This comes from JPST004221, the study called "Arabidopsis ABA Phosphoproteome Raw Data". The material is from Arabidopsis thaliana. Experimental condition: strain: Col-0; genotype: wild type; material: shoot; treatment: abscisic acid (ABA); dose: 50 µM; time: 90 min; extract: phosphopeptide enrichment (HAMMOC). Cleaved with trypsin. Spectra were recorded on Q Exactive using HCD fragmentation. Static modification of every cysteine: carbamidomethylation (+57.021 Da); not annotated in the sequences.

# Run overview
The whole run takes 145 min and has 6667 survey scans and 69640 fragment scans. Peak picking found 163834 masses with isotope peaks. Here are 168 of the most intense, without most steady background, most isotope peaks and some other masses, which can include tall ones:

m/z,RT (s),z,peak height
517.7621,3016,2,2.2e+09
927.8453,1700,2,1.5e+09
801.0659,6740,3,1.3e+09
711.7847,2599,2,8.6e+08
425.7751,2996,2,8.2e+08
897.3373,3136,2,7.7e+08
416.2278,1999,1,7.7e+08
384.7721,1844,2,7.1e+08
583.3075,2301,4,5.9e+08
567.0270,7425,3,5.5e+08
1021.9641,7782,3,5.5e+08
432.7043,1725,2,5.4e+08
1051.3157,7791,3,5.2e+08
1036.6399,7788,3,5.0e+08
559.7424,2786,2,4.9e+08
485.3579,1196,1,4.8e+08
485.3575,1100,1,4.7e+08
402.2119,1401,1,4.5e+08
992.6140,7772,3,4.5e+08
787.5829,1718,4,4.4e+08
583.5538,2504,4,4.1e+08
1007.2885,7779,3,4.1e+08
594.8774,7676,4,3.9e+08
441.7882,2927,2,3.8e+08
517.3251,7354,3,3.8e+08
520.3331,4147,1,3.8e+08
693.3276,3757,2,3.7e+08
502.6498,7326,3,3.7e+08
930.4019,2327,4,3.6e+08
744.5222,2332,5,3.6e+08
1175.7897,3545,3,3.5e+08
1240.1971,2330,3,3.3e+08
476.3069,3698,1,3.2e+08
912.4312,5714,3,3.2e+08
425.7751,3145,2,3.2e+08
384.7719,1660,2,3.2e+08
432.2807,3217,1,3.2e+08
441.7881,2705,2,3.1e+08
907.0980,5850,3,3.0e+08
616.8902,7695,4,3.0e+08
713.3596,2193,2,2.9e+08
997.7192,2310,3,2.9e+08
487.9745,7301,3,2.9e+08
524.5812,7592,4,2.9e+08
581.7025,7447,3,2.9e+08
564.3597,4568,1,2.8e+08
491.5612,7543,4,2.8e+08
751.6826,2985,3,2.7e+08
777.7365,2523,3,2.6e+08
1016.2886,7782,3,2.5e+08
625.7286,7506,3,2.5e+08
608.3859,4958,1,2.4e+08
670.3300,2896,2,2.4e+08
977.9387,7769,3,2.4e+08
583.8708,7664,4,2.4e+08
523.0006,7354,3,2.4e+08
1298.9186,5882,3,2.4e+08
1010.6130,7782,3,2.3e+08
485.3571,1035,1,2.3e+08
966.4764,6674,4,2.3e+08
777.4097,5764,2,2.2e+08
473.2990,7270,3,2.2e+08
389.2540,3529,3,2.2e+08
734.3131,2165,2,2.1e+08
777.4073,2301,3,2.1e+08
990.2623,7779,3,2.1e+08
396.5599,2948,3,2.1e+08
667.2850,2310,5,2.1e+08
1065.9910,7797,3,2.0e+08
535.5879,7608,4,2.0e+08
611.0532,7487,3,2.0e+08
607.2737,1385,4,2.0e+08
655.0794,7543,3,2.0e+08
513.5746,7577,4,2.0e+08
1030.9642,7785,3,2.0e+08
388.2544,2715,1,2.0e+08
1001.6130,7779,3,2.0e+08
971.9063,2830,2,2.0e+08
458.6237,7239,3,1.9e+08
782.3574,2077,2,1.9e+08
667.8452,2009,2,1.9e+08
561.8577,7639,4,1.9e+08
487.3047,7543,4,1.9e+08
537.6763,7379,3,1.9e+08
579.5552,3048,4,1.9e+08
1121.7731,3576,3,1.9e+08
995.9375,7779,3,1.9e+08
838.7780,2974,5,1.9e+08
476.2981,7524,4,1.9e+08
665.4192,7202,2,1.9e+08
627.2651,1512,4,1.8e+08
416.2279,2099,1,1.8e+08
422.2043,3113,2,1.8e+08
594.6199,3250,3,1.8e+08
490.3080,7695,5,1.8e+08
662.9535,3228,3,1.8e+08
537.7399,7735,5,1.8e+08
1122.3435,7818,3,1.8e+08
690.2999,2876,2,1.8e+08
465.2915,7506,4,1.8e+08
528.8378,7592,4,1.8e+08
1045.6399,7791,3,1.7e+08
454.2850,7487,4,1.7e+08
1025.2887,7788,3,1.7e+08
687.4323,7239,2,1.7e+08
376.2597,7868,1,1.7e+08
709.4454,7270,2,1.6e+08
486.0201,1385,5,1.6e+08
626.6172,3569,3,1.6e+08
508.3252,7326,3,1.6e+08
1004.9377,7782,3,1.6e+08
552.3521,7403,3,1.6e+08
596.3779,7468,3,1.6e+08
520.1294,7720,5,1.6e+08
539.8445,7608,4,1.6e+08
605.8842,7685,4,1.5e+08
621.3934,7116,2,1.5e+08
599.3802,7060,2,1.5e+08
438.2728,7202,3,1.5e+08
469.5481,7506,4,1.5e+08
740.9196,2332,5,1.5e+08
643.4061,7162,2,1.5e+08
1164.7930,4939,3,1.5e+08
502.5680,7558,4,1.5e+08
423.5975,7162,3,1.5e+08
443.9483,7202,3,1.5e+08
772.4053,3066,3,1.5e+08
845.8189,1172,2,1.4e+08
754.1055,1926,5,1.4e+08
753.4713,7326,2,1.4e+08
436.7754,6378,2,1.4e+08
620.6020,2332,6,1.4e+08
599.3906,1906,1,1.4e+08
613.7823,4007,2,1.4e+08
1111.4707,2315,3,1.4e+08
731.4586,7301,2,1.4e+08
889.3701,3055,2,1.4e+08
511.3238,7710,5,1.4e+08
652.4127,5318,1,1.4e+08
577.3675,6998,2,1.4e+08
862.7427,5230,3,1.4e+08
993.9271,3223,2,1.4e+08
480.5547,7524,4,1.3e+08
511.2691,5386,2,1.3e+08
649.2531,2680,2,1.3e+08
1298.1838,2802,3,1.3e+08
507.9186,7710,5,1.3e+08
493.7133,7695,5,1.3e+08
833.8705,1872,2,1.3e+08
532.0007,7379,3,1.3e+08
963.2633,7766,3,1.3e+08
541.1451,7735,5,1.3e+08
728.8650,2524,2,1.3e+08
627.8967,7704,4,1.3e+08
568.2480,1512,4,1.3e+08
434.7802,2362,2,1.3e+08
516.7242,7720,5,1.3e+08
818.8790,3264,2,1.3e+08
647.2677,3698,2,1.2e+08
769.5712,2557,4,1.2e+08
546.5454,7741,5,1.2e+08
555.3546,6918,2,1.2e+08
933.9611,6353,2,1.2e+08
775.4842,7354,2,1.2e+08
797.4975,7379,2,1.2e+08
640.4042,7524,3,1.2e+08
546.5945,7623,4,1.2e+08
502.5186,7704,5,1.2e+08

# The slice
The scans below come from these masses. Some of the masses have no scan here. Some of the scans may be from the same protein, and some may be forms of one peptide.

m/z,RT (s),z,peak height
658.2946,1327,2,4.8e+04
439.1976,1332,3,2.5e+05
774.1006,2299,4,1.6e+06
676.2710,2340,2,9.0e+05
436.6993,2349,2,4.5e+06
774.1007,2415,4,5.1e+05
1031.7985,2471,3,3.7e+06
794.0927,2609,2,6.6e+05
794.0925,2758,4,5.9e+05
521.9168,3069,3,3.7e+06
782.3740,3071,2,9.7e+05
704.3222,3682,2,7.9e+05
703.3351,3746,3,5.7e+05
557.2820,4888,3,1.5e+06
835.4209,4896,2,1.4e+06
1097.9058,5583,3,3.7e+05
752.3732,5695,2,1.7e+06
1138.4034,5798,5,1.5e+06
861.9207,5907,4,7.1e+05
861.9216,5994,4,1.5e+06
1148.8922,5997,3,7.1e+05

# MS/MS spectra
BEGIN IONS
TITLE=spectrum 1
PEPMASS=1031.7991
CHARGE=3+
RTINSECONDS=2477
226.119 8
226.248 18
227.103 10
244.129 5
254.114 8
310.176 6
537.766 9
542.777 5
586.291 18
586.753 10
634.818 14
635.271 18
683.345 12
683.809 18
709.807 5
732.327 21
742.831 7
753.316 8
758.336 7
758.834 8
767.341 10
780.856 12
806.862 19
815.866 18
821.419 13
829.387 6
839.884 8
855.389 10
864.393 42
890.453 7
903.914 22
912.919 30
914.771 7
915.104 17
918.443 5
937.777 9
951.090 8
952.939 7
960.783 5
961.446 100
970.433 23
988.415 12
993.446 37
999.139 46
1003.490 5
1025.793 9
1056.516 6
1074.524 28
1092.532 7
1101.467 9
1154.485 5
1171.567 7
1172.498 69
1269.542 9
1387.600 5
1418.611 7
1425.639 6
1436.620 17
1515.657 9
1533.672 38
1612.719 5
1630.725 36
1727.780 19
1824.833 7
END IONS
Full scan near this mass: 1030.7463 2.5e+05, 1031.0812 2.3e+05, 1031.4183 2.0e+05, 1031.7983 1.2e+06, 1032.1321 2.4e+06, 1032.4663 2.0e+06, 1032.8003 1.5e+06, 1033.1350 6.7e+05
What each peak is: 244.129 -> y_2 +QP | 753.316 -> y_6 | 1436.620 -> y_12 | 1533.672 -> y_13 +P | 767.341 -> y_13++ | 1630.725 -> y_14 +P | 815.866 -> y_14++ | 1727.780 -> y_15 +P | 864.393 -> y_15++ | 1824.833 -> y_16 +P | 912.919 -> y_16++ | 961.446 -> y_17++ +P | 914.771 -> y_24+++ | 970.433 -> y_25+++ +S[Phospho] | 1101.467 -> b_9 | 1172.498 -> b_10 +A | 586.753 -> b_10++ | 1269.542 -> b_11 +P | 683.809 -> b_12++ +P | 732.327 -> b_13++ +P | 780.856 -> b_14++ +P | 829.387 -> b_15++ +P | 1425.639 -> b_25++ | 226.119 -> y_2-H2O | 227.103 -> y_2-NH3 | 1418.611 -> y_12-H2O | 709.807 -> y_12-H2O++ | 1515.657 -> y_13-H2O | 758.336 -> y_13-H2O++ | 758.834 -> y_13-NH3++ | 1612.719 -> y_14-H2O | 806.862 -> y_14-H2O++ | 855.389 -> y_15-H2O++ | 903.914 -> y_16-H2O++ | 952.939 -> y_17-NH3++ | 254.114 -> b_3-H3PO4 | 1003.490 -> b_9-H3PO4 | 1074.524 -> b_10-H3PO4 | 1154.485 -> b_10-H2O | 537.766 -> b_10-H3PO4++ | 1171.567 -> b_11-H3PO4 | 586.291 -> b_11-H3PO4++ | 634.818 -> b_12-H3PO4++ | 683.345 -> b_13-H3PO4++ | 999.139 -> prec-H3PO4+++ | 1025.793 -> prec-H2O+++ | 915.104 -> y_24+++ iso1
Putative peptide: SPS[Phospho]PLHHHQAPPPPPPQSSFHHEQDQP (0.55) / S[Phospho]PSPLHHHQAPPPPPPQSSFHHEQDQP (0.35)
Too few site-determining ions to place the modification firmly.

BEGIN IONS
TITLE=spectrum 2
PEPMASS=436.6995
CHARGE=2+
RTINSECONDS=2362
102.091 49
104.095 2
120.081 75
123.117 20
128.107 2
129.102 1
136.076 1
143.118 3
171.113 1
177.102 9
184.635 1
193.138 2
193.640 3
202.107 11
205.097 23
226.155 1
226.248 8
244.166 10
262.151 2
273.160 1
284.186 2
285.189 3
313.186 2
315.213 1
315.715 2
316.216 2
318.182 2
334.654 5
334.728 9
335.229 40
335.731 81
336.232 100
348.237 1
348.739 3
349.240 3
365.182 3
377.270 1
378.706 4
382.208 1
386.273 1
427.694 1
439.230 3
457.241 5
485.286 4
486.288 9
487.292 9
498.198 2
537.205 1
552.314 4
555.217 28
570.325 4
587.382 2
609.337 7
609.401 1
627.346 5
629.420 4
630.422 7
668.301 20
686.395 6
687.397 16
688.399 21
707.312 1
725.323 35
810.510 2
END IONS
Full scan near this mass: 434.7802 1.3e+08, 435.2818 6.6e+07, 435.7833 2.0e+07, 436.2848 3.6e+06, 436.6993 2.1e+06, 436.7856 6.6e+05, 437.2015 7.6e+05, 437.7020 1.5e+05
What each peak is: 244.166 -> y_2 +PK | 498.198 -> y_4 +SS[Phospho] | 555.217 -> y_5 +G | 668.301 -> y_6 +L | 334.654 -> y_6++ | 725.323 -> y_7 +G | 205.097 -> b_2 +FG | 318.182 -> b_3 +L | 129.102 -> y_1-H2O | 226.155 -> y_2-H2O | 313.186 -> y_3-H3PO4 | 457.241 -> y_5-H3PO4 | 537.205 -> y_5-H2O | 570.325 -> y_6-H3PO4 | 627.346 -> y_7-H3PO4 | 707.312 -> y_7-H2O | 177.102 -> a_2 | 427.694 -> prec-H2O++ | 120.081 -> imm. F
Putative peptide: FGLGSS[Phospho]PK (0.90) / FGLGS[Phospho]SPK (0.10)
Too few site-determining ions to place the modification firmly.

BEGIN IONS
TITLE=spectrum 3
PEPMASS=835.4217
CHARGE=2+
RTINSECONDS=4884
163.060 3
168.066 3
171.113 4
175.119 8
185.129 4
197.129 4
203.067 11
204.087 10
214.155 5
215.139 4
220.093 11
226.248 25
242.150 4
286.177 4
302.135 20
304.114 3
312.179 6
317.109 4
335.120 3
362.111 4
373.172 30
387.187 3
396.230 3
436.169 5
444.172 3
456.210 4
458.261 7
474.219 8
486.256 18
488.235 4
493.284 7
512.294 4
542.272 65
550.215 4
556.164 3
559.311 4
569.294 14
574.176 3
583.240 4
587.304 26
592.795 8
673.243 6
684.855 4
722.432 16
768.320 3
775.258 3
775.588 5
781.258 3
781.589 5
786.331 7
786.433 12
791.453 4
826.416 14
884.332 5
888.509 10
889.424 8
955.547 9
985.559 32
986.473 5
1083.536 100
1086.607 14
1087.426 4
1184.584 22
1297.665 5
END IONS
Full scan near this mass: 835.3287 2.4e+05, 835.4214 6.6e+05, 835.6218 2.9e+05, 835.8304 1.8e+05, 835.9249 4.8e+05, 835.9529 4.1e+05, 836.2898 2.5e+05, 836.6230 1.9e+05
What each peak is: 175.119 -> y_1 +R | 312.179 -> y_2 +H | 512.294 -> y_4 +SI | 722.432 -> y_6 +PL | 889.424 -> y_7 +S[Phospho] | 1083.536 -> y_9 +PP | 542.272 -> y_9++ | 1184.584 -> y_10 +T | 592.795 -> y_10++ | 1297.665 -> y_11 +L | 684.855 -> y_12++ +A | 203.067 -> b_2 +SD | 302.135 -> b_3 +V | 373.172 -> b_4 +A | 486.256 -> b_5 +L | 587.304 -> b_6 +T | 791.453 -> y_7-H3PO4 | 396.230 -> y_7-H3PO4++ | 888.509 -> y_8-H3PO4 | 985.559 -> y_9-H3PO4 | 493.284 -> y_9-H3PO4++ | 1086.607 -> y_10-H3PO4 | 569.294 -> b_6-H2O | 458.261 -> a_5 | 559.311 -> a_6 | 786.433 -> prec-H3PO4++ | 826.416 -> prec-H2O++ | 171.113 -> int. VA | 185.129 -> int. AL | 197.129 -> int. LT-H2O | 215.139 -> int. LT | 286.177 -> int. ALT | 362.111 -> int. PPS[Phospho]
Putative peptide: SDVALTPPS[Phospho]PLSIHR (0.99)

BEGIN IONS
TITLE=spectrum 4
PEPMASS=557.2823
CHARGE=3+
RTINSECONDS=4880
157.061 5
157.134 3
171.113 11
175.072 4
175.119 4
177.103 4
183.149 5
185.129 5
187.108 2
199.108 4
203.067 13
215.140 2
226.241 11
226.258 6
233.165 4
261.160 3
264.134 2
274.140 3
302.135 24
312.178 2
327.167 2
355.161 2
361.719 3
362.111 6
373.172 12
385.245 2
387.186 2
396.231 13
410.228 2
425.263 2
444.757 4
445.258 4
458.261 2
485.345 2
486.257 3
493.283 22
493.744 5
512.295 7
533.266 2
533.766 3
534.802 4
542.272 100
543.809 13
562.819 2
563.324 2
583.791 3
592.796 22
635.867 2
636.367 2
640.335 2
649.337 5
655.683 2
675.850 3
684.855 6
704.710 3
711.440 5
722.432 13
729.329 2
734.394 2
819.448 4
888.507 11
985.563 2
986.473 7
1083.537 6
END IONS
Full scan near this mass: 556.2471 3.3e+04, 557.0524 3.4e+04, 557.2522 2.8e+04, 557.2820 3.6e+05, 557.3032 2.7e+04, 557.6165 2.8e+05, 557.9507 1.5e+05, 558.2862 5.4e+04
Same neutral mass as scan 3, at another charge and at about the same time. Recurring here: scan 3's y_1, y_2, y_4, y_6, y_9, y_9++, y_10++ and y_12++.
What each peak is: 175.119 -> y_1 +R | 312.178 -> y_2 +H | 425.263 -> y_3 +I | 512.295 -> y_4 +S | 722.432 -> y_6 +PL | 361.719 -> y_6++ | 493.744 -> y_8++ +PS[Phospho] | 1083.537 -> y_9 +P | 542.272 -> y_9++ | 592.796 -> y_10++ +T | 649.337 -> y_11++ +L | 684.855 -> y_12++ +A | 734.394 -> y_13++ +V | 203.067 -> b_2 +SD | 302.135 -> b_3 +V | 373.172 -> b_4 +A | 486.257 -> b_5 +L | 396.231 -> y_7-H3PO4++ | 888.507 -> y_8-H3PO4 | 444.757 -> y_8-H3PO4++ | 985.563 -> y_9-H3PO4 | 493.283 -> y_9-H3PO4++ | 533.266 -> y_9-H2O++ | 543.809 -> y_10-H3PO4++ | 583.791 -> y_10-H2O++ | 640.335 -> y_11-H2O++ | 635.867 -> y_12-H3PO4++ | 675.850 -> y_12-H2O++ | 355.161 -> b_4-H2O | 175.072 -> a_2 | 274.140 -> a_3 | 458.261 -> a_5 | 157.134 -> int. AL-CO | 171.113 -> int. VA | 185.129 -> int. AL | 199.108 -> int. TP | 215.140 -> int. LT | 362.111 -> int. PPS[Phospho] | 385.245 -> int. VALT | 445.258 -> y_8-H3PO4++ iso1 | 636.367 -> y_12-H3PO4++ iso1
Putative peptide: SDVALTPPS[Phospho]PLSIHR (0.99)

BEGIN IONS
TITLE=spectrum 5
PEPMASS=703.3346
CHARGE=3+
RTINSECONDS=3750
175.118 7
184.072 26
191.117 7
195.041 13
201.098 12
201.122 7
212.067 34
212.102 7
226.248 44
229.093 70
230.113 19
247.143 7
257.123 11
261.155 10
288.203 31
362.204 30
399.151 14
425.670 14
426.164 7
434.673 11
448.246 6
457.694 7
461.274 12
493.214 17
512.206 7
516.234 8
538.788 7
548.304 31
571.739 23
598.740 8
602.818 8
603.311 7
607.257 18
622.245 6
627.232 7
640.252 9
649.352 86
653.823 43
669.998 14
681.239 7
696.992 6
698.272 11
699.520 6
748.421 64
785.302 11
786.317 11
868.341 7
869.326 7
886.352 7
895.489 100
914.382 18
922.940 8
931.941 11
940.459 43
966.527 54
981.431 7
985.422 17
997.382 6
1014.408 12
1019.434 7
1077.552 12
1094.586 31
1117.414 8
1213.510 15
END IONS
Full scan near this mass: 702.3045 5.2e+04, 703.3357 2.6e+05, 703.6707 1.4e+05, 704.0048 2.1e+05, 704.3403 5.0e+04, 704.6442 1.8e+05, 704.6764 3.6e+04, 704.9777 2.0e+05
What each peak is: 261.155 -> y_2 +NK | 362.204 -> y_3 +T | 461.274 -> y_4 +V | 548.304 -> y_5 +S | 649.352 -> y_6 +T | 748.421 -> y_7 +V | 895.489 -> y_8 +F | 448.246 -> y_8++ | 966.527 -> y_9 +A | 1094.586 -> y_10 +Q | 940.459 -> y_18++ | 229.093 -> b_2 +NN | 512.206 -> b_5 +PN[Deamidated]A | 627.232 -> b_6 +D | 698.272 -> b_7 +A | 785.302 -> b_8 +S | 886.352 -> b_9 +T | 1014.408 -> b_10 +Q | 1213.510 -> b_12 +QA | 1077.552 -> y_10-NH3 | 538.788 -> y_10-H2O++ | 602.818 -> y_11-H2O++ | 603.311 -> y_11-NH3++ | 931.941 -> y_18-NH3++ | 212.067 -> b_2-NH3 | 681.239 -> b_7-NH3 | 868.341 -> b_9-H2O | 869.326 -> b_9-NH3 | 997.382 -> b_10-NH3 | 201.098 -> a_2 | 201.122 -> int. VT | 212.102 -> int. NP | 230.113 -> int. TQ | 247.143 -> int. FV | 257.123 -> int. QQ | 399.151 -> int. PN[Deamidated]AD
Putative peptide: NNPN[Deamidated]ADASTQQAFVTSVTNK (0.95)

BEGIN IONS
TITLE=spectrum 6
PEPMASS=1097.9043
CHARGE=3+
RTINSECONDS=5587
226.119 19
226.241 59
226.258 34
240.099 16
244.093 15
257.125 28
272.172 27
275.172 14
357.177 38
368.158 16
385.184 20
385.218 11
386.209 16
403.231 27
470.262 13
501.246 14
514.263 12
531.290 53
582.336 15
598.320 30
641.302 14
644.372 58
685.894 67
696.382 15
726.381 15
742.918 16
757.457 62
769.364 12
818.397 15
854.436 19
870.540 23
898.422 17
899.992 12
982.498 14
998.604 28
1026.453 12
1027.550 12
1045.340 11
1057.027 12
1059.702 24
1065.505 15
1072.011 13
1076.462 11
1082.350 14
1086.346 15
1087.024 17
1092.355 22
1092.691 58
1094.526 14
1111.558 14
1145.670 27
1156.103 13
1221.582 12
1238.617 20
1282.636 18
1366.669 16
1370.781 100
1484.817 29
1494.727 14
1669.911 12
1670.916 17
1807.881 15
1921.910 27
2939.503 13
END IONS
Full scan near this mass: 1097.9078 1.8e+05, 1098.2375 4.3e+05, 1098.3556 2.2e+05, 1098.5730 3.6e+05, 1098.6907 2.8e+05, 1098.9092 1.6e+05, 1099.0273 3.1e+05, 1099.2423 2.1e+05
What each peak is: 275.172 -> y_2 +QK | 403.231 -> y_3 +Q | 531.290 -> y_4 +Q | 644.372 -> y_5 +L | 757.457 -> y_6 +L | 870.540 -> y_7 +I | 998.604 -> y_8 +Q | 1145.670 -> y_9 +F | 1370.781 -> y_11 +PQ | 685.894 -> y_11++ | 1484.817 -> y_12 +N | 742.918 -> y_12++ | 1669.911 -> y_14 +GQ | 1027.550 -> y_17++ +QQQ | 244.093 -> b_2 +QD | 357.177 -> b_3 +I | 470.262 -> b_4 +L | 598.320 -> b_5 +Q | 726.381 -> b_6 +Q | 854.436 -> b_7 +Q | 982.498 -> b_8 +Q | 1238.617 -> b_10 +QQ | 1366.669 -> b_11 +Q | 1494.727 -> b_12 +Q | 1807.881 -> b_15 +QGQ | 1921.910 -> b_16 +N | 385.218 -> y_3-H2O | 386.209 -> y_3-NH3 | 514.263 -> y_4-NH3 | 1221.582 -> b_10-NH3 | 226.119 -> int. PQ | 257.125 -> int. QQ | 385.184 -> int. QQQ | 501.246 -> int. PQFQ | 1670.916 -> y_14 iso1
Putative peptide: QDILQQQQQQQQQGQNPQFQILLQQQK (0.90) / DQILQQQQQQQQQGQNPQFQILLQQQK (0.10)
The order of two neighbouring residues is in doubt.

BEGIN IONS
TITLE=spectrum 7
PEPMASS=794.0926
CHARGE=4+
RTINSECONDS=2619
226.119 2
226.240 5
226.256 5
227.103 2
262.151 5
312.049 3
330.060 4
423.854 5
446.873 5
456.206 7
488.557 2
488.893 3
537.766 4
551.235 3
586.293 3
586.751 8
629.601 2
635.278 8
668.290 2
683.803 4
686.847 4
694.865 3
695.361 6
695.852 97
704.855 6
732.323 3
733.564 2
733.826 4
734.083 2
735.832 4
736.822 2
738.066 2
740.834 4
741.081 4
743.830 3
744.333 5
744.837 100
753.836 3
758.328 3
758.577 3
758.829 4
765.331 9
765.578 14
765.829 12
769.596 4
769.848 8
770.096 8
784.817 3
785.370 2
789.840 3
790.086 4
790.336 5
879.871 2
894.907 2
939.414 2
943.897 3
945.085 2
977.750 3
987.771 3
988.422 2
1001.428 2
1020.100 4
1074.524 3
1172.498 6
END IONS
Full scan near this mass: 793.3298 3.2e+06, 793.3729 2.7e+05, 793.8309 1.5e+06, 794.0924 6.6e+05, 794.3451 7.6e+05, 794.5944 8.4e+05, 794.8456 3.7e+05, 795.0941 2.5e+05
What each peak is: 1001.428 -> y_17++ | 551.235 -> b_9++ | 1172.498 -> b_10 +A | 586.751 -> b_10++ | 635.278 -> b_11++ +P | 423.854 -> b_11+++ | 683.803 -> b_12++ +P | 456.206 -> b_12+++ | 732.323 -> b_13++ +P | 488.557 -> b_13+++ | 1020.100 -> b_26+++ | 226.119 -> y_2-H2O | 227.103 -> y_2-NH3 | 758.328 -> y_13-H3PO4++ | 943.897 -> y_16-H2O++ | 1074.524 -> b_10-H3PO4 | 537.766 -> b_10-H3PO4++ | 586.293 -> b_11-H3PO4++ | 769.596 -> prec-H3PO4++++ | 789.840 -> prec-NH3++++ | 488.893 -> b_13+++ iso1 | 758.829 -> y_13-H3PO4++ iso1 | 769.848 -> prec-H3PO4++++ iso1 | 770.096 -> prec-H3PO4++++ iso2 | 790.086 -> prec-NH3++++ iso1 | 790.336 -> prec-NH3++++ iso2
Putative peptide: SPS[Phospho]PLHHHQAPPPPPPQSS[Phospho]FHHEQDQP (0.30) / SPS[Phospho]PLHHHQAPPPPPPQS[Phospho]SFHHEQDQP (0.25) / S[Phospho]PSPLHHHQAPPPPPPQSS[Phospho]FHHEQDQP (0.20) / S[Phospho]PSPLHHHQAPPPPPPQS[Phospho]SFHHEQDQP (0.15)
Too few site-determining ions to place the modification firmly.

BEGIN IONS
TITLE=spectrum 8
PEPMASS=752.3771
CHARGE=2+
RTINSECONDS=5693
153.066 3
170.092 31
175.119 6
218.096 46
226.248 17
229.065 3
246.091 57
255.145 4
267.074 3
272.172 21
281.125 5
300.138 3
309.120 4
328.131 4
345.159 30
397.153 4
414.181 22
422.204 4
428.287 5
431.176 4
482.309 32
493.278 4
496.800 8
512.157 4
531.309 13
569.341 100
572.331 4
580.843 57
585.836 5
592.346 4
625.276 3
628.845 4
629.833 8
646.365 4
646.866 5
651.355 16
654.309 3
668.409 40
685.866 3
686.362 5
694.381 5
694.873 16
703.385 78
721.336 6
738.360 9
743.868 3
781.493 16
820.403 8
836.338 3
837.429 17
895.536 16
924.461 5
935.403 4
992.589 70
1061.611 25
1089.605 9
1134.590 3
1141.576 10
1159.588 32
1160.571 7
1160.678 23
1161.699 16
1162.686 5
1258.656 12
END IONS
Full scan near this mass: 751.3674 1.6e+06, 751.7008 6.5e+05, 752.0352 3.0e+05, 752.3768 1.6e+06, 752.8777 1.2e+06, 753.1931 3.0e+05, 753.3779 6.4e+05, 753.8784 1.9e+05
What each peak is: 175.119 -> y_1 +R | 272.172 -> y_2 +P | 482.309 -> y_4 +PL | 569.341 -> y_5 +S | 668.409 -> y_6 +V | 781.493 -> y_7 +L | 895.536 -> y_8 +N | 992.589 -> y_9 +P | 496.800 -> y_9++ | 1159.588 -> y_10 +S[Phospho] | 1258.656 -> y_11 +V | 629.833 -> y_11++ | 246.091 -> b_2 +NM | 345.159 -> b_3 +V | 512.157 -> b_4 +S[Phospho] | 836.338 -> b_7 +PNL | 935.403 -> b_8 +V | 255.145 -> y_2-NH3 | 1061.611 -> y_10-H3PO4 | 1141.576 -> y_10-H2O | 531.309 -> y_10-H3PO4++ | 1160.678 -> y_11-H3PO4 | 580.843 -> y_11-H3PO4++ | 646.365 -> y_12-H3PO4++ | 229.065 -> b_2-NH3 | 328.131 -> b_3-NH3 | 414.181 -> b_4-H3PO4 | 625.276 -> b_6-H3PO4 | 738.360 -> b_7-H3PO4 | 837.429 -> b_8-H3PO4 | 924.461 -> b_9-H3PO4 | 1134.590 -> b_11-H3PO4 | 218.096 -> a_2 | 703.385 -> prec-H3PO4++ | 267.074 -> int. VS[Phospho] | 646.866 -> y_12-H3PO4++ iso1
Putative peptide: NMVS[Phospho]PNLVSPLPR (0.99)

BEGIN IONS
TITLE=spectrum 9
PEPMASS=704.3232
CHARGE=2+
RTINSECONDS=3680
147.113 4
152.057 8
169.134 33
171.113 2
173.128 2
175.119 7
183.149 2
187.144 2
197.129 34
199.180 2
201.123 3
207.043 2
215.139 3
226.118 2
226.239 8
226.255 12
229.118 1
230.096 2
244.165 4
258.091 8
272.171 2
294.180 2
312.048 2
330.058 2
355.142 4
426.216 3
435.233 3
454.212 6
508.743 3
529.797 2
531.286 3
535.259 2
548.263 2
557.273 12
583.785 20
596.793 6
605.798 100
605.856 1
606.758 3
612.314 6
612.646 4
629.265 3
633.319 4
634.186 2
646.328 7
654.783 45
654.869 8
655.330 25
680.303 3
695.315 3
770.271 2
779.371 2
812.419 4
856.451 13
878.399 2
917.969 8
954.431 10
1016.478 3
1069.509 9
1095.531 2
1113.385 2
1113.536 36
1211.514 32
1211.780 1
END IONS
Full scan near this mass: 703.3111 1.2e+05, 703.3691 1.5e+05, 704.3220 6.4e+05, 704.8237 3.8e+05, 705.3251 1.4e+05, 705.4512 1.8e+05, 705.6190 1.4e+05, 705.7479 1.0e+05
What each peak is: 175.119 -> y_1 +R | 629.265 -> y_5 | 954.431 -> y_8 +PLD | 1211.514 -> y_10 +PC | 654.783 -> y_11++ +P | 197.129 -> b_2 +VP | 294.180 -> b_3 +P | 454.212 -> b_4 +C | 779.371 -> b_7 +PLD | 531.286 -> y_5-H3PO4 | 856.451 -> y_8-H3PO4 | 1016.478 -> y_9-H3PO4 | 508.743 -> y_9-H3PO4++ | 1113.536 -> y_10-H3PO4 | 557.273 -> y_10-H3PO4++ | 605.798 -> y_11-H3PO4++ | 169.134 -> a_2 | 426.216 -> a_4 | 655.330 -> prec-H3PO4++ | 695.315 -> prec-H2O++ | 201.123 -> int. LD-CO | 229.118 -> int. LD | 230.096 -> int. PC-CO | 258.091 -> int. PC | 355.142 -> int. PPC | 680.303 -> int. PPCPLD
Putative peptide: VPPCPLDVS[Phospho]TSR (0.40) / VPPCPLDVSTS[Phospho]R (0.40) / VPPCPLDVST[Phospho]SR (0.20)
Too few site-determining ions to place the modification firmly.

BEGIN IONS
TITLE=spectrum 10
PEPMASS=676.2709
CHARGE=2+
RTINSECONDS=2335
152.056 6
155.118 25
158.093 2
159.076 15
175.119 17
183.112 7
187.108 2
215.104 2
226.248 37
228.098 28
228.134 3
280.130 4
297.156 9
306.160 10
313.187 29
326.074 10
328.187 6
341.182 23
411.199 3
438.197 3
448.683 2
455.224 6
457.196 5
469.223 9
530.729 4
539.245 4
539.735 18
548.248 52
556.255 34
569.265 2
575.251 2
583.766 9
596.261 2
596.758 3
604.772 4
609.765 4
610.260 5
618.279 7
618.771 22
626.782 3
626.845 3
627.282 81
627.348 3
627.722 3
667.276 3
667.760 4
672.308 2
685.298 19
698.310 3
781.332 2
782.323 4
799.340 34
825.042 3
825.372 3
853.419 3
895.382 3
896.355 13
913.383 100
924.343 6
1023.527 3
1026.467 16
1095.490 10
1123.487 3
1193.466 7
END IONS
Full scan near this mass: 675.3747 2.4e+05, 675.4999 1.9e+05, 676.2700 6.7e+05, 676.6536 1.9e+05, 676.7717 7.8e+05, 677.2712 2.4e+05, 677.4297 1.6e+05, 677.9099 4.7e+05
What each peak is: 175.119 -> y_1 +R | 306.160 -> y_2 +M | 469.223 -> y_3 +Y | 556.255 -> y_4 +S | 685.298 -> y_5 +E | 799.340 -> y_6 +N | 913.383 -> y_7 +N | 457.196 -> y_7++ | 1026.467 -> y_8 +I | 1193.466 -> y_9 +S[Phospho] | 159.076 -> b_2 +SA | 326.074 -> b_3 +S[Phospho] | 158.093 -> y_1-NH3 | 781.332 -> y_6-H2O | 896.355 -> y_7-NH3 | 448.683 -> y_7-NH3++ | 1095.490 -> y_9-H3PO4 | 548.248 -> y_9-H3PO4++ | 583.766 -> y_10-H3PO4++ | 228.098 -> b_3-H3PO4 | 341.182 -> b_4-H3PO4 | 455.224 -> b_5-H3PO4 | 569.265 -> b_6-H3PO4 | 698.310 -> b_7-H3PO4 | 627.282 -> prec-H3PO4++ | 667.760 -> prec-NH3++ | 228.134 -> int. IN
Putative peptide: SAS[Phospho]INNESYMR (0.99)

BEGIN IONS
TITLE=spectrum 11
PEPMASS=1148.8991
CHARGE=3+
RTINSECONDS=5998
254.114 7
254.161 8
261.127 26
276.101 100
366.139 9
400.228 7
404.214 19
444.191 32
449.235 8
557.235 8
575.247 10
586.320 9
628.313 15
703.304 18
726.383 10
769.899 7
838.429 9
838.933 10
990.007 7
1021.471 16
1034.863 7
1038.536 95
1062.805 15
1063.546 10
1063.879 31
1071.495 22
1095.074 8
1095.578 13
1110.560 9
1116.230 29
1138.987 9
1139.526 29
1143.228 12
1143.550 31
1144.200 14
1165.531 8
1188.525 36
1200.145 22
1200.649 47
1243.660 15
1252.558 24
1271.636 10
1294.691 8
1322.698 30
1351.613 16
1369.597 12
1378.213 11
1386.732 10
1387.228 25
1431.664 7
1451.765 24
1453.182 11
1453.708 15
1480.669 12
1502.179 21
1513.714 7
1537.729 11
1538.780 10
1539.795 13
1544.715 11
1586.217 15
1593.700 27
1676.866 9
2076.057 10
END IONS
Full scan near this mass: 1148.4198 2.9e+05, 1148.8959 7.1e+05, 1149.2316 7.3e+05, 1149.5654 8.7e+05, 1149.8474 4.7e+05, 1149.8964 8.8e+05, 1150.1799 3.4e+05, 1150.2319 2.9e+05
What each peak is: 400.228 -> y_3 +PQR | 1451.765 -> y_14 | 726.383 -> y_14++ | 1538.780 -> y_15 +S | 769.899 -> y_15++ | 838.429 -> y_16++ +H | 990.007 -> y_19++ +GFV | 2076.057 -> y_20 +P | 1038.536 -> y_20++ | 1095.074 -> y_21++ +L | 1200.145 -> y_23++ +PL | 1243.660 -> y_24++ +S | 1322.698 -> y_26++ +GT | 1386.732 -> y_27++ +Q | 1369.597 -> b_13 | 404.214 -> y_7-NH3++ | 1378.213 -> y_27-NH3++ | 575.247 -> b_6-H3PO4 | 703.304 -> b_7-H3PO4 | 1271.636 -> b_13-H3PO4 | 1116.230 -> prec-H3PO4+++ | 1143.228 -> prec-NH3+++ | 838.933 -> y_16++ iso1 | 1095.578 -> y_21++ iso1 | 1200.649 -> y_23++ iso1 | 1387.228 -> y_27++ iso1 | 1539.795 -> y_15 iso1
Putative peptide: S[Phospho]ASPSYQGTSPLLPGFVHSPSISGVSSHLSPQR (0.45) / SAS[Phospho]PSYQGTSPLLPGFVHSPSISGVSSHLSPQR (0.35) / SASPS[Phospho]YQGTSPLLPGFVHSPSISGVSSHLSPQR (0.10)
Too few site-determining ions to place the modification firmly.

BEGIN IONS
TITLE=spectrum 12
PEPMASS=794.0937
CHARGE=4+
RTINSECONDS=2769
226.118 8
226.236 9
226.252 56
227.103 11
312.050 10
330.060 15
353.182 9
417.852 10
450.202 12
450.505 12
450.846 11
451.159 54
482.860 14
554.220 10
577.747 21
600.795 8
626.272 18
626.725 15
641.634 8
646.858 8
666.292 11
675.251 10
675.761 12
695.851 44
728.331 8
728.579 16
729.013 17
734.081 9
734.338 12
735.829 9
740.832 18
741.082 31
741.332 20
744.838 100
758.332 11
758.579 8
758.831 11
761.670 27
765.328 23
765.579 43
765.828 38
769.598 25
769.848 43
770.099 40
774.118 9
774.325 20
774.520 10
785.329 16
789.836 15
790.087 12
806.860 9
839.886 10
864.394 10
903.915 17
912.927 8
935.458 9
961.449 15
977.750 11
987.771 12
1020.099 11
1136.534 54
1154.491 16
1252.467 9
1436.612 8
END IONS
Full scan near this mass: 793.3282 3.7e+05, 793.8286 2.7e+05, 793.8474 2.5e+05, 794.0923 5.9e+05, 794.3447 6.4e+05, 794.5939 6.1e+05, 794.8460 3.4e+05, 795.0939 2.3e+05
What each peak is: 1436.612 -> y_12 | 864.394 -> y_15++ +PPP | 912.927 -> y_16++ +P | 961.449 -> y_17++ +P | 1252.467 -> b_10 | 626.725 -> b_10++ | 675.251 -> b_11++ +P | 450.505 -> b_11+++ | 482.860 -> b_12+++ +P | 1020.099 -> b_26+++ | 226.118 -> y_2-H2O | 227.103 -> y_2-NH3 | 554.220 -> y_9-NH3++ | 758.332 -> y_13-H2O++ | 758.831 -> y_13-NH3++ | 806.860 -> y_14-H2O++ | 903.915 -> y_16-H2O++ | 1154.491 -> b_10-H3PO4 | 577.747 -> b_10-H3PO4++ | 626.272 -> b_11-H3PO4++ | 769.598 -> prec-H3PO4++++ | 789.836 -> prec-NH3++++ | 769.848 -> prec-H3PO4++++ iso1 | 770.099 -> prec-H3PO4++++ iso2 | 790.087 -> prec-NH3++++ iso1
Putative peptide: S[Phospho]PS[Phospho]PLHHHQAPPPPPPQSSFHHEQDQP (0.60)

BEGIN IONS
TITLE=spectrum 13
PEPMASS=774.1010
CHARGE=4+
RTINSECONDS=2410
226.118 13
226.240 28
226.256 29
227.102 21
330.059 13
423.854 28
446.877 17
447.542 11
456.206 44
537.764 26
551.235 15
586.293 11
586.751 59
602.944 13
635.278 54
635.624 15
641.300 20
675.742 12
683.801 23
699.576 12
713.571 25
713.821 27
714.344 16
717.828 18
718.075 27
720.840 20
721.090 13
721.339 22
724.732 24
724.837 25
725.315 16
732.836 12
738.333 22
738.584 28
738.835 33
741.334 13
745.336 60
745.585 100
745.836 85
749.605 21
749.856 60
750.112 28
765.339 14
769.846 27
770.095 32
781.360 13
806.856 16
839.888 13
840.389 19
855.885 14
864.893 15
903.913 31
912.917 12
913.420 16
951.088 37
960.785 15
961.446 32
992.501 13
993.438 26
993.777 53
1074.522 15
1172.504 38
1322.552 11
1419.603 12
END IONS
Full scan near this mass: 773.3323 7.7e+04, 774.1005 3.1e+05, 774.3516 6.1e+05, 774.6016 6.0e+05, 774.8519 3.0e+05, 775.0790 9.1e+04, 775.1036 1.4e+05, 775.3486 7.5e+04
What each peak is: 912.917 -> y_16++ | 961.446 -> y_17++ +P | 641.300 -> y_17+++ | 551.235 -> b_9++ | 1172.504 -> b_10 +A | 586.751 -> b_10++ | 635.278 -> b_11++ +P | 423.854 -> b_11+++ | 683.801 -> b_12++ +P | 456.206 -> b_12+++ | 993.438 -> b_26+++ | 226.118 -> y_2-H2O | 227.102 -> y_2-NH3 | 1322.552 -> y_11-NH3 | 1419.603 -> y_12-NH3 | 806.856 -> y_14-H2O++ | 855.885 -> y_15-NH3++ | 903.913 -> y_16-H2O++ | 1074.522 -> b_10-H3PO4 | 537.764 -> b_10-H3PO4++ | 586.293 -> b_11-H3PO4++ | 749.605 -> prec-H3PO4++++ | 769.846 -> prec-NH3++++ | 749.856 -> prec-H3PO4++++ iso1 | 750.112 -> prec-H3PO4++++ iso2 | 770.095 -> prec-NH3++++ iso1 | 913.420 -> y_16++ iso1 | 993.777 -> b_26+++ iso1
Putative peptide: SPS[Phospho]PLHHHQAPPPPPPQSSFHHEQDQP (0.40) / S[Phospho]PSPLHHHQAPPPPPPQSSFHHEQDQP (0.20)
Too few site-determining ions to place the modification firmly.

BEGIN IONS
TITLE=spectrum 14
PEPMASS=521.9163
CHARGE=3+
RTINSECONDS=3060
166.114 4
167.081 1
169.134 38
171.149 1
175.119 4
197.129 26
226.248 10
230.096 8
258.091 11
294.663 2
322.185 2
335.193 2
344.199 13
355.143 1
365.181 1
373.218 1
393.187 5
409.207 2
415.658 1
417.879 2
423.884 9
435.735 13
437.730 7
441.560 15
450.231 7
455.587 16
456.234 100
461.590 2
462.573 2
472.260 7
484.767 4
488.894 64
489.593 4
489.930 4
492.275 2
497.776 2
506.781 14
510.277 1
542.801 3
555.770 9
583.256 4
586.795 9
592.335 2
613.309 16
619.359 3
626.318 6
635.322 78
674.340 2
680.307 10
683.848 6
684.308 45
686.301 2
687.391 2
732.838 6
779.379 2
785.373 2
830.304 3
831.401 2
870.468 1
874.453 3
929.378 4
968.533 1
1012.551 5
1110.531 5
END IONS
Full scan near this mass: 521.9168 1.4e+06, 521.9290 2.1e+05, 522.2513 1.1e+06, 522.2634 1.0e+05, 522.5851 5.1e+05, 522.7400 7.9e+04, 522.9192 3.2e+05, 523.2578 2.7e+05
What each peak is: 175.119 -> y_1 +R | 166.114 -> y_2++ +R | 686.301 -> y_5 +S[Phospho]TS | 785.373 -> y_6 +V | 393.187 -> y_6++ | 1110.531 -> y_9 +PLD | 555.770 -> y_9++ | 684.308 -> y_11++ +PC | 732.838 -> y_12++ +P | 488.894 -> y_12+++ | 197.129 -> b_2 +VP | 779.379 -> b_7 | 294.663 -> y_5-H3PO4++ | 687.391 -> y_6-H3PO4 | 344.199 -> y_6-H3PO4++ | 1012.551 -> y_9-H3PO4 | 506.781 -> y_9-H3PO4++ | 586.795 -> y_10-H3PO4++ | 635.322 -> y_11-H3PO4++ | 683.848 -> y_12-H3PO4++ | 169.134 -> a_2 | 230.096 -> int. PC-CO | 258.091 -> int. PC | 355.143 -> int. PPC | 583.256 -> int. PCPLD | 680.307 -> int. PPCPLD
Putative peptide: VPPCPLDVS[Phospho]TSRR (0.55) / VPPCPLDVSTS[Phospho]RR (0.25) / VPPCPLDVST[Phospho]SRR (0.15)
Too few site-determining ions to place the modification firmly.

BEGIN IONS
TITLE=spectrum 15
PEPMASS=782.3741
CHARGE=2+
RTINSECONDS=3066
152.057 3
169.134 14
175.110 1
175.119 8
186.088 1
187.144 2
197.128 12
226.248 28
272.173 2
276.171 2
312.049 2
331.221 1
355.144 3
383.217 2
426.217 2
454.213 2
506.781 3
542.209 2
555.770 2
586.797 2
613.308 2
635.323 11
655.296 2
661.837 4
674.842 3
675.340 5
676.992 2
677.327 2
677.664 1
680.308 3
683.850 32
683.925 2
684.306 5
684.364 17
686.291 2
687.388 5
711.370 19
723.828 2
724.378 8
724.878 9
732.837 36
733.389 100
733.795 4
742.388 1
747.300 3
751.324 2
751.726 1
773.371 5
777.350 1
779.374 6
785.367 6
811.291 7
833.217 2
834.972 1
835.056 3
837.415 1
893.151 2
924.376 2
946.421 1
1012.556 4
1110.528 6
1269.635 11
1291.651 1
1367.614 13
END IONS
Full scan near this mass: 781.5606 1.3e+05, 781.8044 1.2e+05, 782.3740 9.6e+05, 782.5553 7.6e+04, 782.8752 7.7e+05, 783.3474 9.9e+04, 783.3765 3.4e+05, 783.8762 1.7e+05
What each peak is: 175.119 -> y_1 +R | 331.221 -> y_2 +R | 785.367 -> y_6 | 1110.528 -> y_9 +PLD | 555.770 -> y_9++ | 1367.614 -> y_11 +PC | 684.306 -> y_11++ | 732.837 -> y_12++ +P | 197.128 -> b_2 +VP | 454.213 -> b_4 +PC | 779.374 -> b_7 +PLD | 687.388 -> y_6-H3PO4 | 1012.556 -> y_9-H3PO4 | 506.781 -> y_9-H3PO4++ | 586.797 -> y_10-H3PO4++ | 1269.635 -> y_11-H3PO4 | 635.323 -> y_11-H3PO4++ | 683.850 -> y_12-H3PO4++ | 723.828 -> y_12-H2O++ | 276.171 -> b_3-H2O | 1291.651 -> b_12-H3PO4 | 169.134 -> a_2 | 426.217 -> a_4 | 733.389 -> prec-H3PO4++ | 773.371 -> prec-H2O++ | 355.144 -> int. PPC | 680.308 -> int. PPCPLD
Putative peptide: VPPCPLDVSTS[Phospho]RR (0.50) / VPPCPLDVS[Phospho]TSRR (0.30) / VPPCPLDVST[Phospho]SRR (0.15)
Too few site-determining ions to place the modification firmly.

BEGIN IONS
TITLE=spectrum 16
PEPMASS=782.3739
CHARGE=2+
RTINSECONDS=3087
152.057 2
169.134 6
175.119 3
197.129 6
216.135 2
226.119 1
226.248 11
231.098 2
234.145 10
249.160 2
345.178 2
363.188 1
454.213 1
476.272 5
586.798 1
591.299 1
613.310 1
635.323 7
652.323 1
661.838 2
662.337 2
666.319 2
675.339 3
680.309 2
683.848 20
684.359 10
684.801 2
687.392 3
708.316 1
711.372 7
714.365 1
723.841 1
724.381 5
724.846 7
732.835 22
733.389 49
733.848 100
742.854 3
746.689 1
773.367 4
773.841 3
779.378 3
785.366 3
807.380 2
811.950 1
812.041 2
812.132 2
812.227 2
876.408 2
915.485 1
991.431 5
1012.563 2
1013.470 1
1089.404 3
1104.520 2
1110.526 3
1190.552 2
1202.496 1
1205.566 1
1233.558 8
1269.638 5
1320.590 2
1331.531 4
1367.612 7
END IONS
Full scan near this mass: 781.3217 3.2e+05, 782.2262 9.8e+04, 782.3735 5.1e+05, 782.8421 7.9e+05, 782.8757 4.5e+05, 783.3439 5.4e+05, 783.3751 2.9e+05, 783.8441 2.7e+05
What each peak is: 175.119 -> y_1 +R | 785.366 -> y_6 | 1013.470 -> y_8 +LD | 1110.526 -> y_9 +P | 1367.612 -> y_11 +PC | 732.835 -> y_12++ +P | 197.129 -> b_2 +VP | 454.213 -> b_4 +PC | 779.378 -> b_7 +PLD | 687.392 -> y_6-H3PO4 | 1012.563 -> y_9-H3PO4 | 586.798 -> y_10-H3PO4++ | 1269.638 -> y_11-H3PO4 | 635.323 -> y_11-H3PO4++ | 683.848 -> y_12-H3PO4++ | 723.841 -> y_12-H2O++ | 169.134 -> a_2 | 733.389 -> prec-H3PO4++ | 773.367 -> prec-H2O++ | 680.309 -> int. PPCPLD
Putative peptide: VPPCPLDVSTS[Phospho]RR (0.45) / VPPCPLDVS[Phospho]TSRR (0.30) / VPPCPLDVST[Phospho]SRR (0.20)
Too few site-determining ions to place the modification firmly.

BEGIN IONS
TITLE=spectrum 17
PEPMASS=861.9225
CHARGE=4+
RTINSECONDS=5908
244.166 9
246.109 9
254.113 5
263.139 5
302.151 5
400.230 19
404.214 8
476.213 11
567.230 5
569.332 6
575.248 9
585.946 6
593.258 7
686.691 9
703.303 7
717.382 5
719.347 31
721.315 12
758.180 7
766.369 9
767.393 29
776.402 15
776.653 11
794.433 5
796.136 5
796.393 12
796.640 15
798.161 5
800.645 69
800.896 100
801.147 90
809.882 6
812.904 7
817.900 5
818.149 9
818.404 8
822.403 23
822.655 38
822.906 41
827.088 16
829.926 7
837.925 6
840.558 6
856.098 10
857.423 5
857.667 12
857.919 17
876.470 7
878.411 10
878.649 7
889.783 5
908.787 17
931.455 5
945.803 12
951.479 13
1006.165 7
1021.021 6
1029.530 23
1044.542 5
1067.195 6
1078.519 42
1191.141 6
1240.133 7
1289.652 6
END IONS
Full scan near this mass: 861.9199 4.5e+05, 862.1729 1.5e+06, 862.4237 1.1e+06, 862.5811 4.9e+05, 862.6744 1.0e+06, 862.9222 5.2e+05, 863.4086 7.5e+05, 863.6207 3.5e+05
What each peak is: 400.230 -> y_3 +PQR | 567.230 -> y_4 +S[Phospho] | 766.369 -> y_14++ | 809.882 -> y_15++ +S | 878.411 -> y_16++ +H | 585.946 -> y_16+++ | 1078.519 -> y_20++ | 719.347 -> y_20+++ | 1240.133 -> y_23++ +PLL | 827.088 -> y_23+++ | 856.098 -> y_24+++ +S | 889.783 -> y_25+++ +T | 908.787 -> y_26+++ +G | 951.479 -> y_27+++ +Q | 1067.195 -> y_30+++ +PSY | 800.645 -> y_30++++ | 822.403 -> y_31++++ +S | 246.109 -> b_3 +SAS | 593.258 -> b_6 +PSY | 721.315 -> b_7 +Q | 1289.652 -> b_13 | 717.382 -> y_14-H3PO4++ | 1029.530 -> y_20-H3PO4++ | 1191.141 -> y_23-H3PO4++ | 575.248 -> b_6-H2O | 703.303 -> b_7-H2O | 857.423 -> prec-H2O++++ | 857.667 -> prec-NH3++++ | 302.151 -> int. PGF | 476.213 -> int. PSYQ | 800.896 -> y_30++++ iso1 | 801.147 -> y_30++++ iso2 | 822.655 -> y_31++++ iso1 | 822.906 -> y_31++++ iso2 | 857.919 -> prec-NH3++++ iso1
Putative peptide: SASPSYQGTSPLLPGFVHSPSISGVSSHLS[Phospho]PQR (0.85)

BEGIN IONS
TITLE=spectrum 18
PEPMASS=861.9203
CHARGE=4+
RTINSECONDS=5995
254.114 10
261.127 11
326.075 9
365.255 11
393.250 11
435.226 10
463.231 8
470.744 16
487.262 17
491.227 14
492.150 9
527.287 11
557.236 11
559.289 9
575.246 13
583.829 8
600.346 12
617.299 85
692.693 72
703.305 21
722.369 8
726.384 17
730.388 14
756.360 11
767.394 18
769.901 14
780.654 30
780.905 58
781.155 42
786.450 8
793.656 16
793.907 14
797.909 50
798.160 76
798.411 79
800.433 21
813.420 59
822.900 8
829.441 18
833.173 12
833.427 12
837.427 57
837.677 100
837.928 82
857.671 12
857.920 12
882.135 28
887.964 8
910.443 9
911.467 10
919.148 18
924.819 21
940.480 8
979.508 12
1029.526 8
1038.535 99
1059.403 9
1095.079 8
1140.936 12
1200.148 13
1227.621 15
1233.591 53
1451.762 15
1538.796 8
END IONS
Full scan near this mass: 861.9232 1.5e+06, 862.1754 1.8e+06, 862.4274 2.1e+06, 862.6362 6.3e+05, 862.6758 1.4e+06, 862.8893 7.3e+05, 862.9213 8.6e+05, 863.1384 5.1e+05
What each peak is: 487.262 -> y_4 | 600.346 -> y_5 +L | 911.467 -> y_8 +SSH | 1451.762 -> y_14 | 726.384 -> y_14++ | 1538.796 -> y_15 +S | 769.901 -> y_15++ | 559.289 -> y_16+++ +H | 887.964 -> y_17++ +V | 1038.535 -> y_20++ +PGF | 692.693 -> y_20+++ | 1095.079 -> y_21++ +L | 730.388 -> y_21+++ | 1200.148 -> y_23++ +PL | 800.433 -> y_23+++ | 829.441 -> y_24+++ +S | 882.135 -> y_26+++ +GT | 924.819 -> y_27+++ +Q | 780.654 -> y_30++++ +PSY | 326.075 -> b_3 +SAS[Phospho] | 1029.526 -> y_20-H2O++ | 492.150 -> b_5-H2O | 575.246 -> b_6-H3PO4 | 703.305 -> b_7-H3PO4 | 837.427 -> prec-H3PO4++++ | 857.671 -> prec-NH3++++ | 780.905 -> y_30++++ iso1 | 781.155 -> y_30++++ iso2 | 837.677 -> prec-H3PO4++++ iso1 | 837.928 -> prec-H3PO4++++ iso2 | 857.920 -> prec-NH3++++ iso1
Putative peptide: SAS[Phospho]PSYQGTSPLLPGFVHSPSISGVSSHLSPQR (0.55) / S[Phospho]ASPSYQGTSPLLPGFVHSPSISGVSSHLSPQR (0.30)
Too few site-determining ions to place the modification firmly.

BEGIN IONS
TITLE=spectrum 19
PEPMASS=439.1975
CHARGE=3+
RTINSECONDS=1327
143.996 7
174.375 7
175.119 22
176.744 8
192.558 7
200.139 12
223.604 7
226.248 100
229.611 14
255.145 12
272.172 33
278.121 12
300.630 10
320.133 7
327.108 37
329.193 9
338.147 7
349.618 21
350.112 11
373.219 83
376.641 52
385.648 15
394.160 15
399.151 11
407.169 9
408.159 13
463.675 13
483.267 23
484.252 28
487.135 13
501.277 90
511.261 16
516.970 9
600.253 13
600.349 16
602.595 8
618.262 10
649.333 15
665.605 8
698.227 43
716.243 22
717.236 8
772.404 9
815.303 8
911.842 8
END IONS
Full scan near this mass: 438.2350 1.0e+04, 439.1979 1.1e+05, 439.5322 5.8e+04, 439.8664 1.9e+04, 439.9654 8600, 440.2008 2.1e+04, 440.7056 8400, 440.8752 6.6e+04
What each peak is: 175.119 -> y_1 +R | 272.172 -> y_2 +P | 373.219 -> y_3 +T | 501.277 -> y_4 +Q | 600.349 -> y_5 +V | 338.147 -> b_3 +EAH | 716.243 -> b_6 +S[Phospho]PN | 815.303 -> b_7 +V | 408.159 -> b_7++ | 255.145 -> y_2-NH3 | 483.267 -> y_4-H2O | 484.252 -> y_4-NH3 | 320.133 -> b_3-H2O | 407.169 -> b_4-H3PO4 | 487.135 -> b_4-H2O | 618.262 -> b_6-H3PO4 | 698.227 -> b_6-H2O | 349.618 -> b_6-H2O++ | 350.112 -> b_6-NH3++ | 399.151 -> b_7-H2O++ | 463.675 -> b_8-NH3++
Putative peptide: EAHS[Phospho]PNVQTPR (0.99)

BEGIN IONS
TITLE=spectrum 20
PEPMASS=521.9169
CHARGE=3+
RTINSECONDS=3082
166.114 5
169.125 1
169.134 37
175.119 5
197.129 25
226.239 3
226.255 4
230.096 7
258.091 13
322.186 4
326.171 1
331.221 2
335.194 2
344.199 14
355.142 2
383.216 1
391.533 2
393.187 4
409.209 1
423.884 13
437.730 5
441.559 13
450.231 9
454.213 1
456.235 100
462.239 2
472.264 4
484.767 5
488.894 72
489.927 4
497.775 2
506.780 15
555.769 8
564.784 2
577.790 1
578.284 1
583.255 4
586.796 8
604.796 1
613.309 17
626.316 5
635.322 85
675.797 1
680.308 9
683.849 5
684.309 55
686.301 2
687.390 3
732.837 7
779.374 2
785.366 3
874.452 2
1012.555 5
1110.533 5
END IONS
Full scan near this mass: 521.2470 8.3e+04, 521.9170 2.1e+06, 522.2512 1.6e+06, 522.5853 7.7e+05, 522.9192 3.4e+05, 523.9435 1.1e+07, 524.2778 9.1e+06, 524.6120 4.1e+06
What each peak is: 175.119 -> y_1 +R | 331.221 -> y_2 +R | 166.114 -> y_2++ | 686.301 -> y_5 +S[Phospho]TS | 785.366 -> y_6 +V | 393.187 -> y_6++ | 1110.533 -> y_9 +PLD | 555.769 -> y_9++ | 684.309 -> y_11++ +PC | 732.837 -> y_12++ +P | 488.894 -> y_12+++ | 197.129 -> b_2 +VP | 454.213 -> b_4 +PC | 779.374 -> b_7 +PLD | 687.390 -> y_6-H3PO4 | 344.199 -> y_6-H3PO4++ | 1012.555 -> y_9-H3PO4 | 506.780 -> y_9-H3PO4++ | 586.796 -> y_10-H3PO4++ | 635.322 -> y_11-H3PO4++ | 675.797 -> y_11-NH3++ | 683.849 -> y_12-H3PO4++ | 169.134 -> a_2 | 230.096 -> int. PC-CO | 258.091 -> int. PC | 326.171 -> int. PLD | 355.142 -> int. PPC | 583.255 -> int. PCPLD | 680.308 -> int. PPCPLD
Putative peptide: VPPCPLDVS[Phospho]TSRR (0.50) / VPPCPLDVSTS[Phospho]RR (0.35) / VPPCPLDVST[Phospho]SRR (0.15)
Too few site-determining ions to place the modification firmly.

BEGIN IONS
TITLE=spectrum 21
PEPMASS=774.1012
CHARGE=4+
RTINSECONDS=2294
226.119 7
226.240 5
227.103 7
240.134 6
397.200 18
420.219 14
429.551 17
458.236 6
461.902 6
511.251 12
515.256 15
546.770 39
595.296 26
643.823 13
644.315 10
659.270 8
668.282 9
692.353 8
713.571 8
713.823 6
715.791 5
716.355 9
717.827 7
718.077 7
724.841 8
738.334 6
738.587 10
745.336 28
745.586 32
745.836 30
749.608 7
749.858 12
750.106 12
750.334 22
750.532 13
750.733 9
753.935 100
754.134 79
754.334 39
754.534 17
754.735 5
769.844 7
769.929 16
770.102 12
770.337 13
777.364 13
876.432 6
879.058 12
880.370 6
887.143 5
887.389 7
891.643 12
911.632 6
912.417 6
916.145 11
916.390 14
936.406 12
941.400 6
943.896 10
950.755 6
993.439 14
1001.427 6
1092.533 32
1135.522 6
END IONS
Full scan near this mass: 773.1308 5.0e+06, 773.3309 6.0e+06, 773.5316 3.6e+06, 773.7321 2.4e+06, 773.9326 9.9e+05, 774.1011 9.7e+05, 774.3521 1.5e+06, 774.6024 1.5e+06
What each peak is: 1001.427 -> y_17++ | 511.251 -> b_9++ | 1092.533 -> b_10 +A | 546.770 -> b_10++ | 595.296 -> b_11++ +P | 397.200 -> b_11+++ | 643.823 -> b_12++ +P | 429.551 -> b_12+++ | 692.353 -> b_13++ +P | 461.902 -> b_13+++ | 912.417 -> b_24+++ | 950.755 -> b_25+++ +D | 993.439 -> b_26+++ +Q | 226.119 -> y_2-H2O | 227.103 -> y_2-NH3 | 943.896 -> y_16-H2O++ | 749.608 -> prec-H3PO4++++ | 769.844 -> prec-NH3++++ | 749.858 -> prec-H3PO4++++ iso1 | 750.106 -> prec-H3PO4++++ iso2 | 770.102 -> prec-NH3++++ iso1
Putative peptide: SPSPLHHHQAPPPPPPQSS[Phospho]FHHEQDQP (0.55) / SPSPLHHHQAPPPPPPQS[Phospho]SFHHEQDQP (0.35)
Too few site-determining ions to place the modification firmly.

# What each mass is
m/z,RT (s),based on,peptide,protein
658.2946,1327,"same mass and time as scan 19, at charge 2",EAHS[Phospho]PNVQTPR,PLAC8 family protein (A0A5S9XAY0)
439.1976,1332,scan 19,EAHS[Phospho]PNVQTPR,PLAC8 family protein (A0A5S9XAY0)
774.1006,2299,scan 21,SPSPLHHHQAPPPPPPQSS[Phospho]FHHEQDQP (site uncertain),ZHD1
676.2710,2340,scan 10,SAS[Phospho]INNESYMR,SLK2
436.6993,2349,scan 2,FGLGSS[Phospho]PK (site uncertain),PLAC8 family protein (A0A5S9XAY0)
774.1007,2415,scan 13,SPS[Phospho]PLHHHQAPPPPPPQSSFHHEQDQP (only a guess),"ZHD1, if the peptide is right"
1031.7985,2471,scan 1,SPS[Phospho]PLHHHQAPPPPPPQSSFHHEQDQP (site uncertain),ZHD1
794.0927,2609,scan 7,SPS[Phospho]PLHHHQAPPPPPPQSS[Phospho]FHHEQDQP (site uncertain),ZHD1
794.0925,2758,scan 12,S[Phospho]PS[Phospho]PLHHHQAPPPPPPQSSFHHEQDQP (uncertain),"ZHD1, if the peptide is right"
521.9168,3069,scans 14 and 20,VPPCPLDVS[Phospho]TSRR (site uncertain),PLAC8 family protein (A0A5S9XAY0)
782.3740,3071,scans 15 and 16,VPPCPLDVSTS[Phospho]RR (site uncertain),PLAC8 family protein (A0A5S9XAY0)
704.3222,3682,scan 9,VPPCPLDVS[Phospho]TSR (site uncertain),PLAC8 family protein (A0A5S9XAY0)
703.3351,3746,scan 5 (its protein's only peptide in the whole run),NNPN[Deamidated]ADASTQQAFVTSVTNK,GLL23 (rests on one peptide)
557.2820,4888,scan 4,SDVALTPPS[Phospho]PLSIHR,PLAC8 family protein (A0A5S9XAY0)
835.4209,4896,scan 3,SDVALTPPS[Phospho]PLSIHR,PLAC8 family protein (A0A5S9XAY0)
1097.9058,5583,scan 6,QDILQQQQQQQQQGQNPQFQILLQQQK,SLK2
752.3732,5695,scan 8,NMVS[Phospho]PNLVSPLPR,PLAC8 family protein (A0A5S9XAY0)
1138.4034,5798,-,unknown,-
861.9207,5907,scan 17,SASPSYQGTSPLLPGFVHSPSISGVSSHLS[Phospho]PQR,SLK2
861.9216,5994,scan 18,SAS[Phospho]PSYQGTSPLLPGFVHSPSISGVSSHLSPQR (site uncertain),SLK2
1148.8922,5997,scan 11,S[Phospho]ASPSYQGTSPLLPGFVHSPSISGVSSHLSPQR (site uncertain),SLK2

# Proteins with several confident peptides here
- Scans 2, 3, 4, 8, 9, 14, 15, 16, 19 and 20: 6 peptides of PLAC8 family protein (AN1_LOCUS12417, A0A5S9XAY0). These scans cover residues 26-38, 486-498, 507-514, 530-540 and 547-561 of its 563 residues.
- Scans 6, 10, 11, 17 and 18: 3 peptides of Probable transcriptional regulator SLK2 (SLK2, Q94BP0). These scans cover residues 93-103, 203-229 and 653-685 of its 816 residues.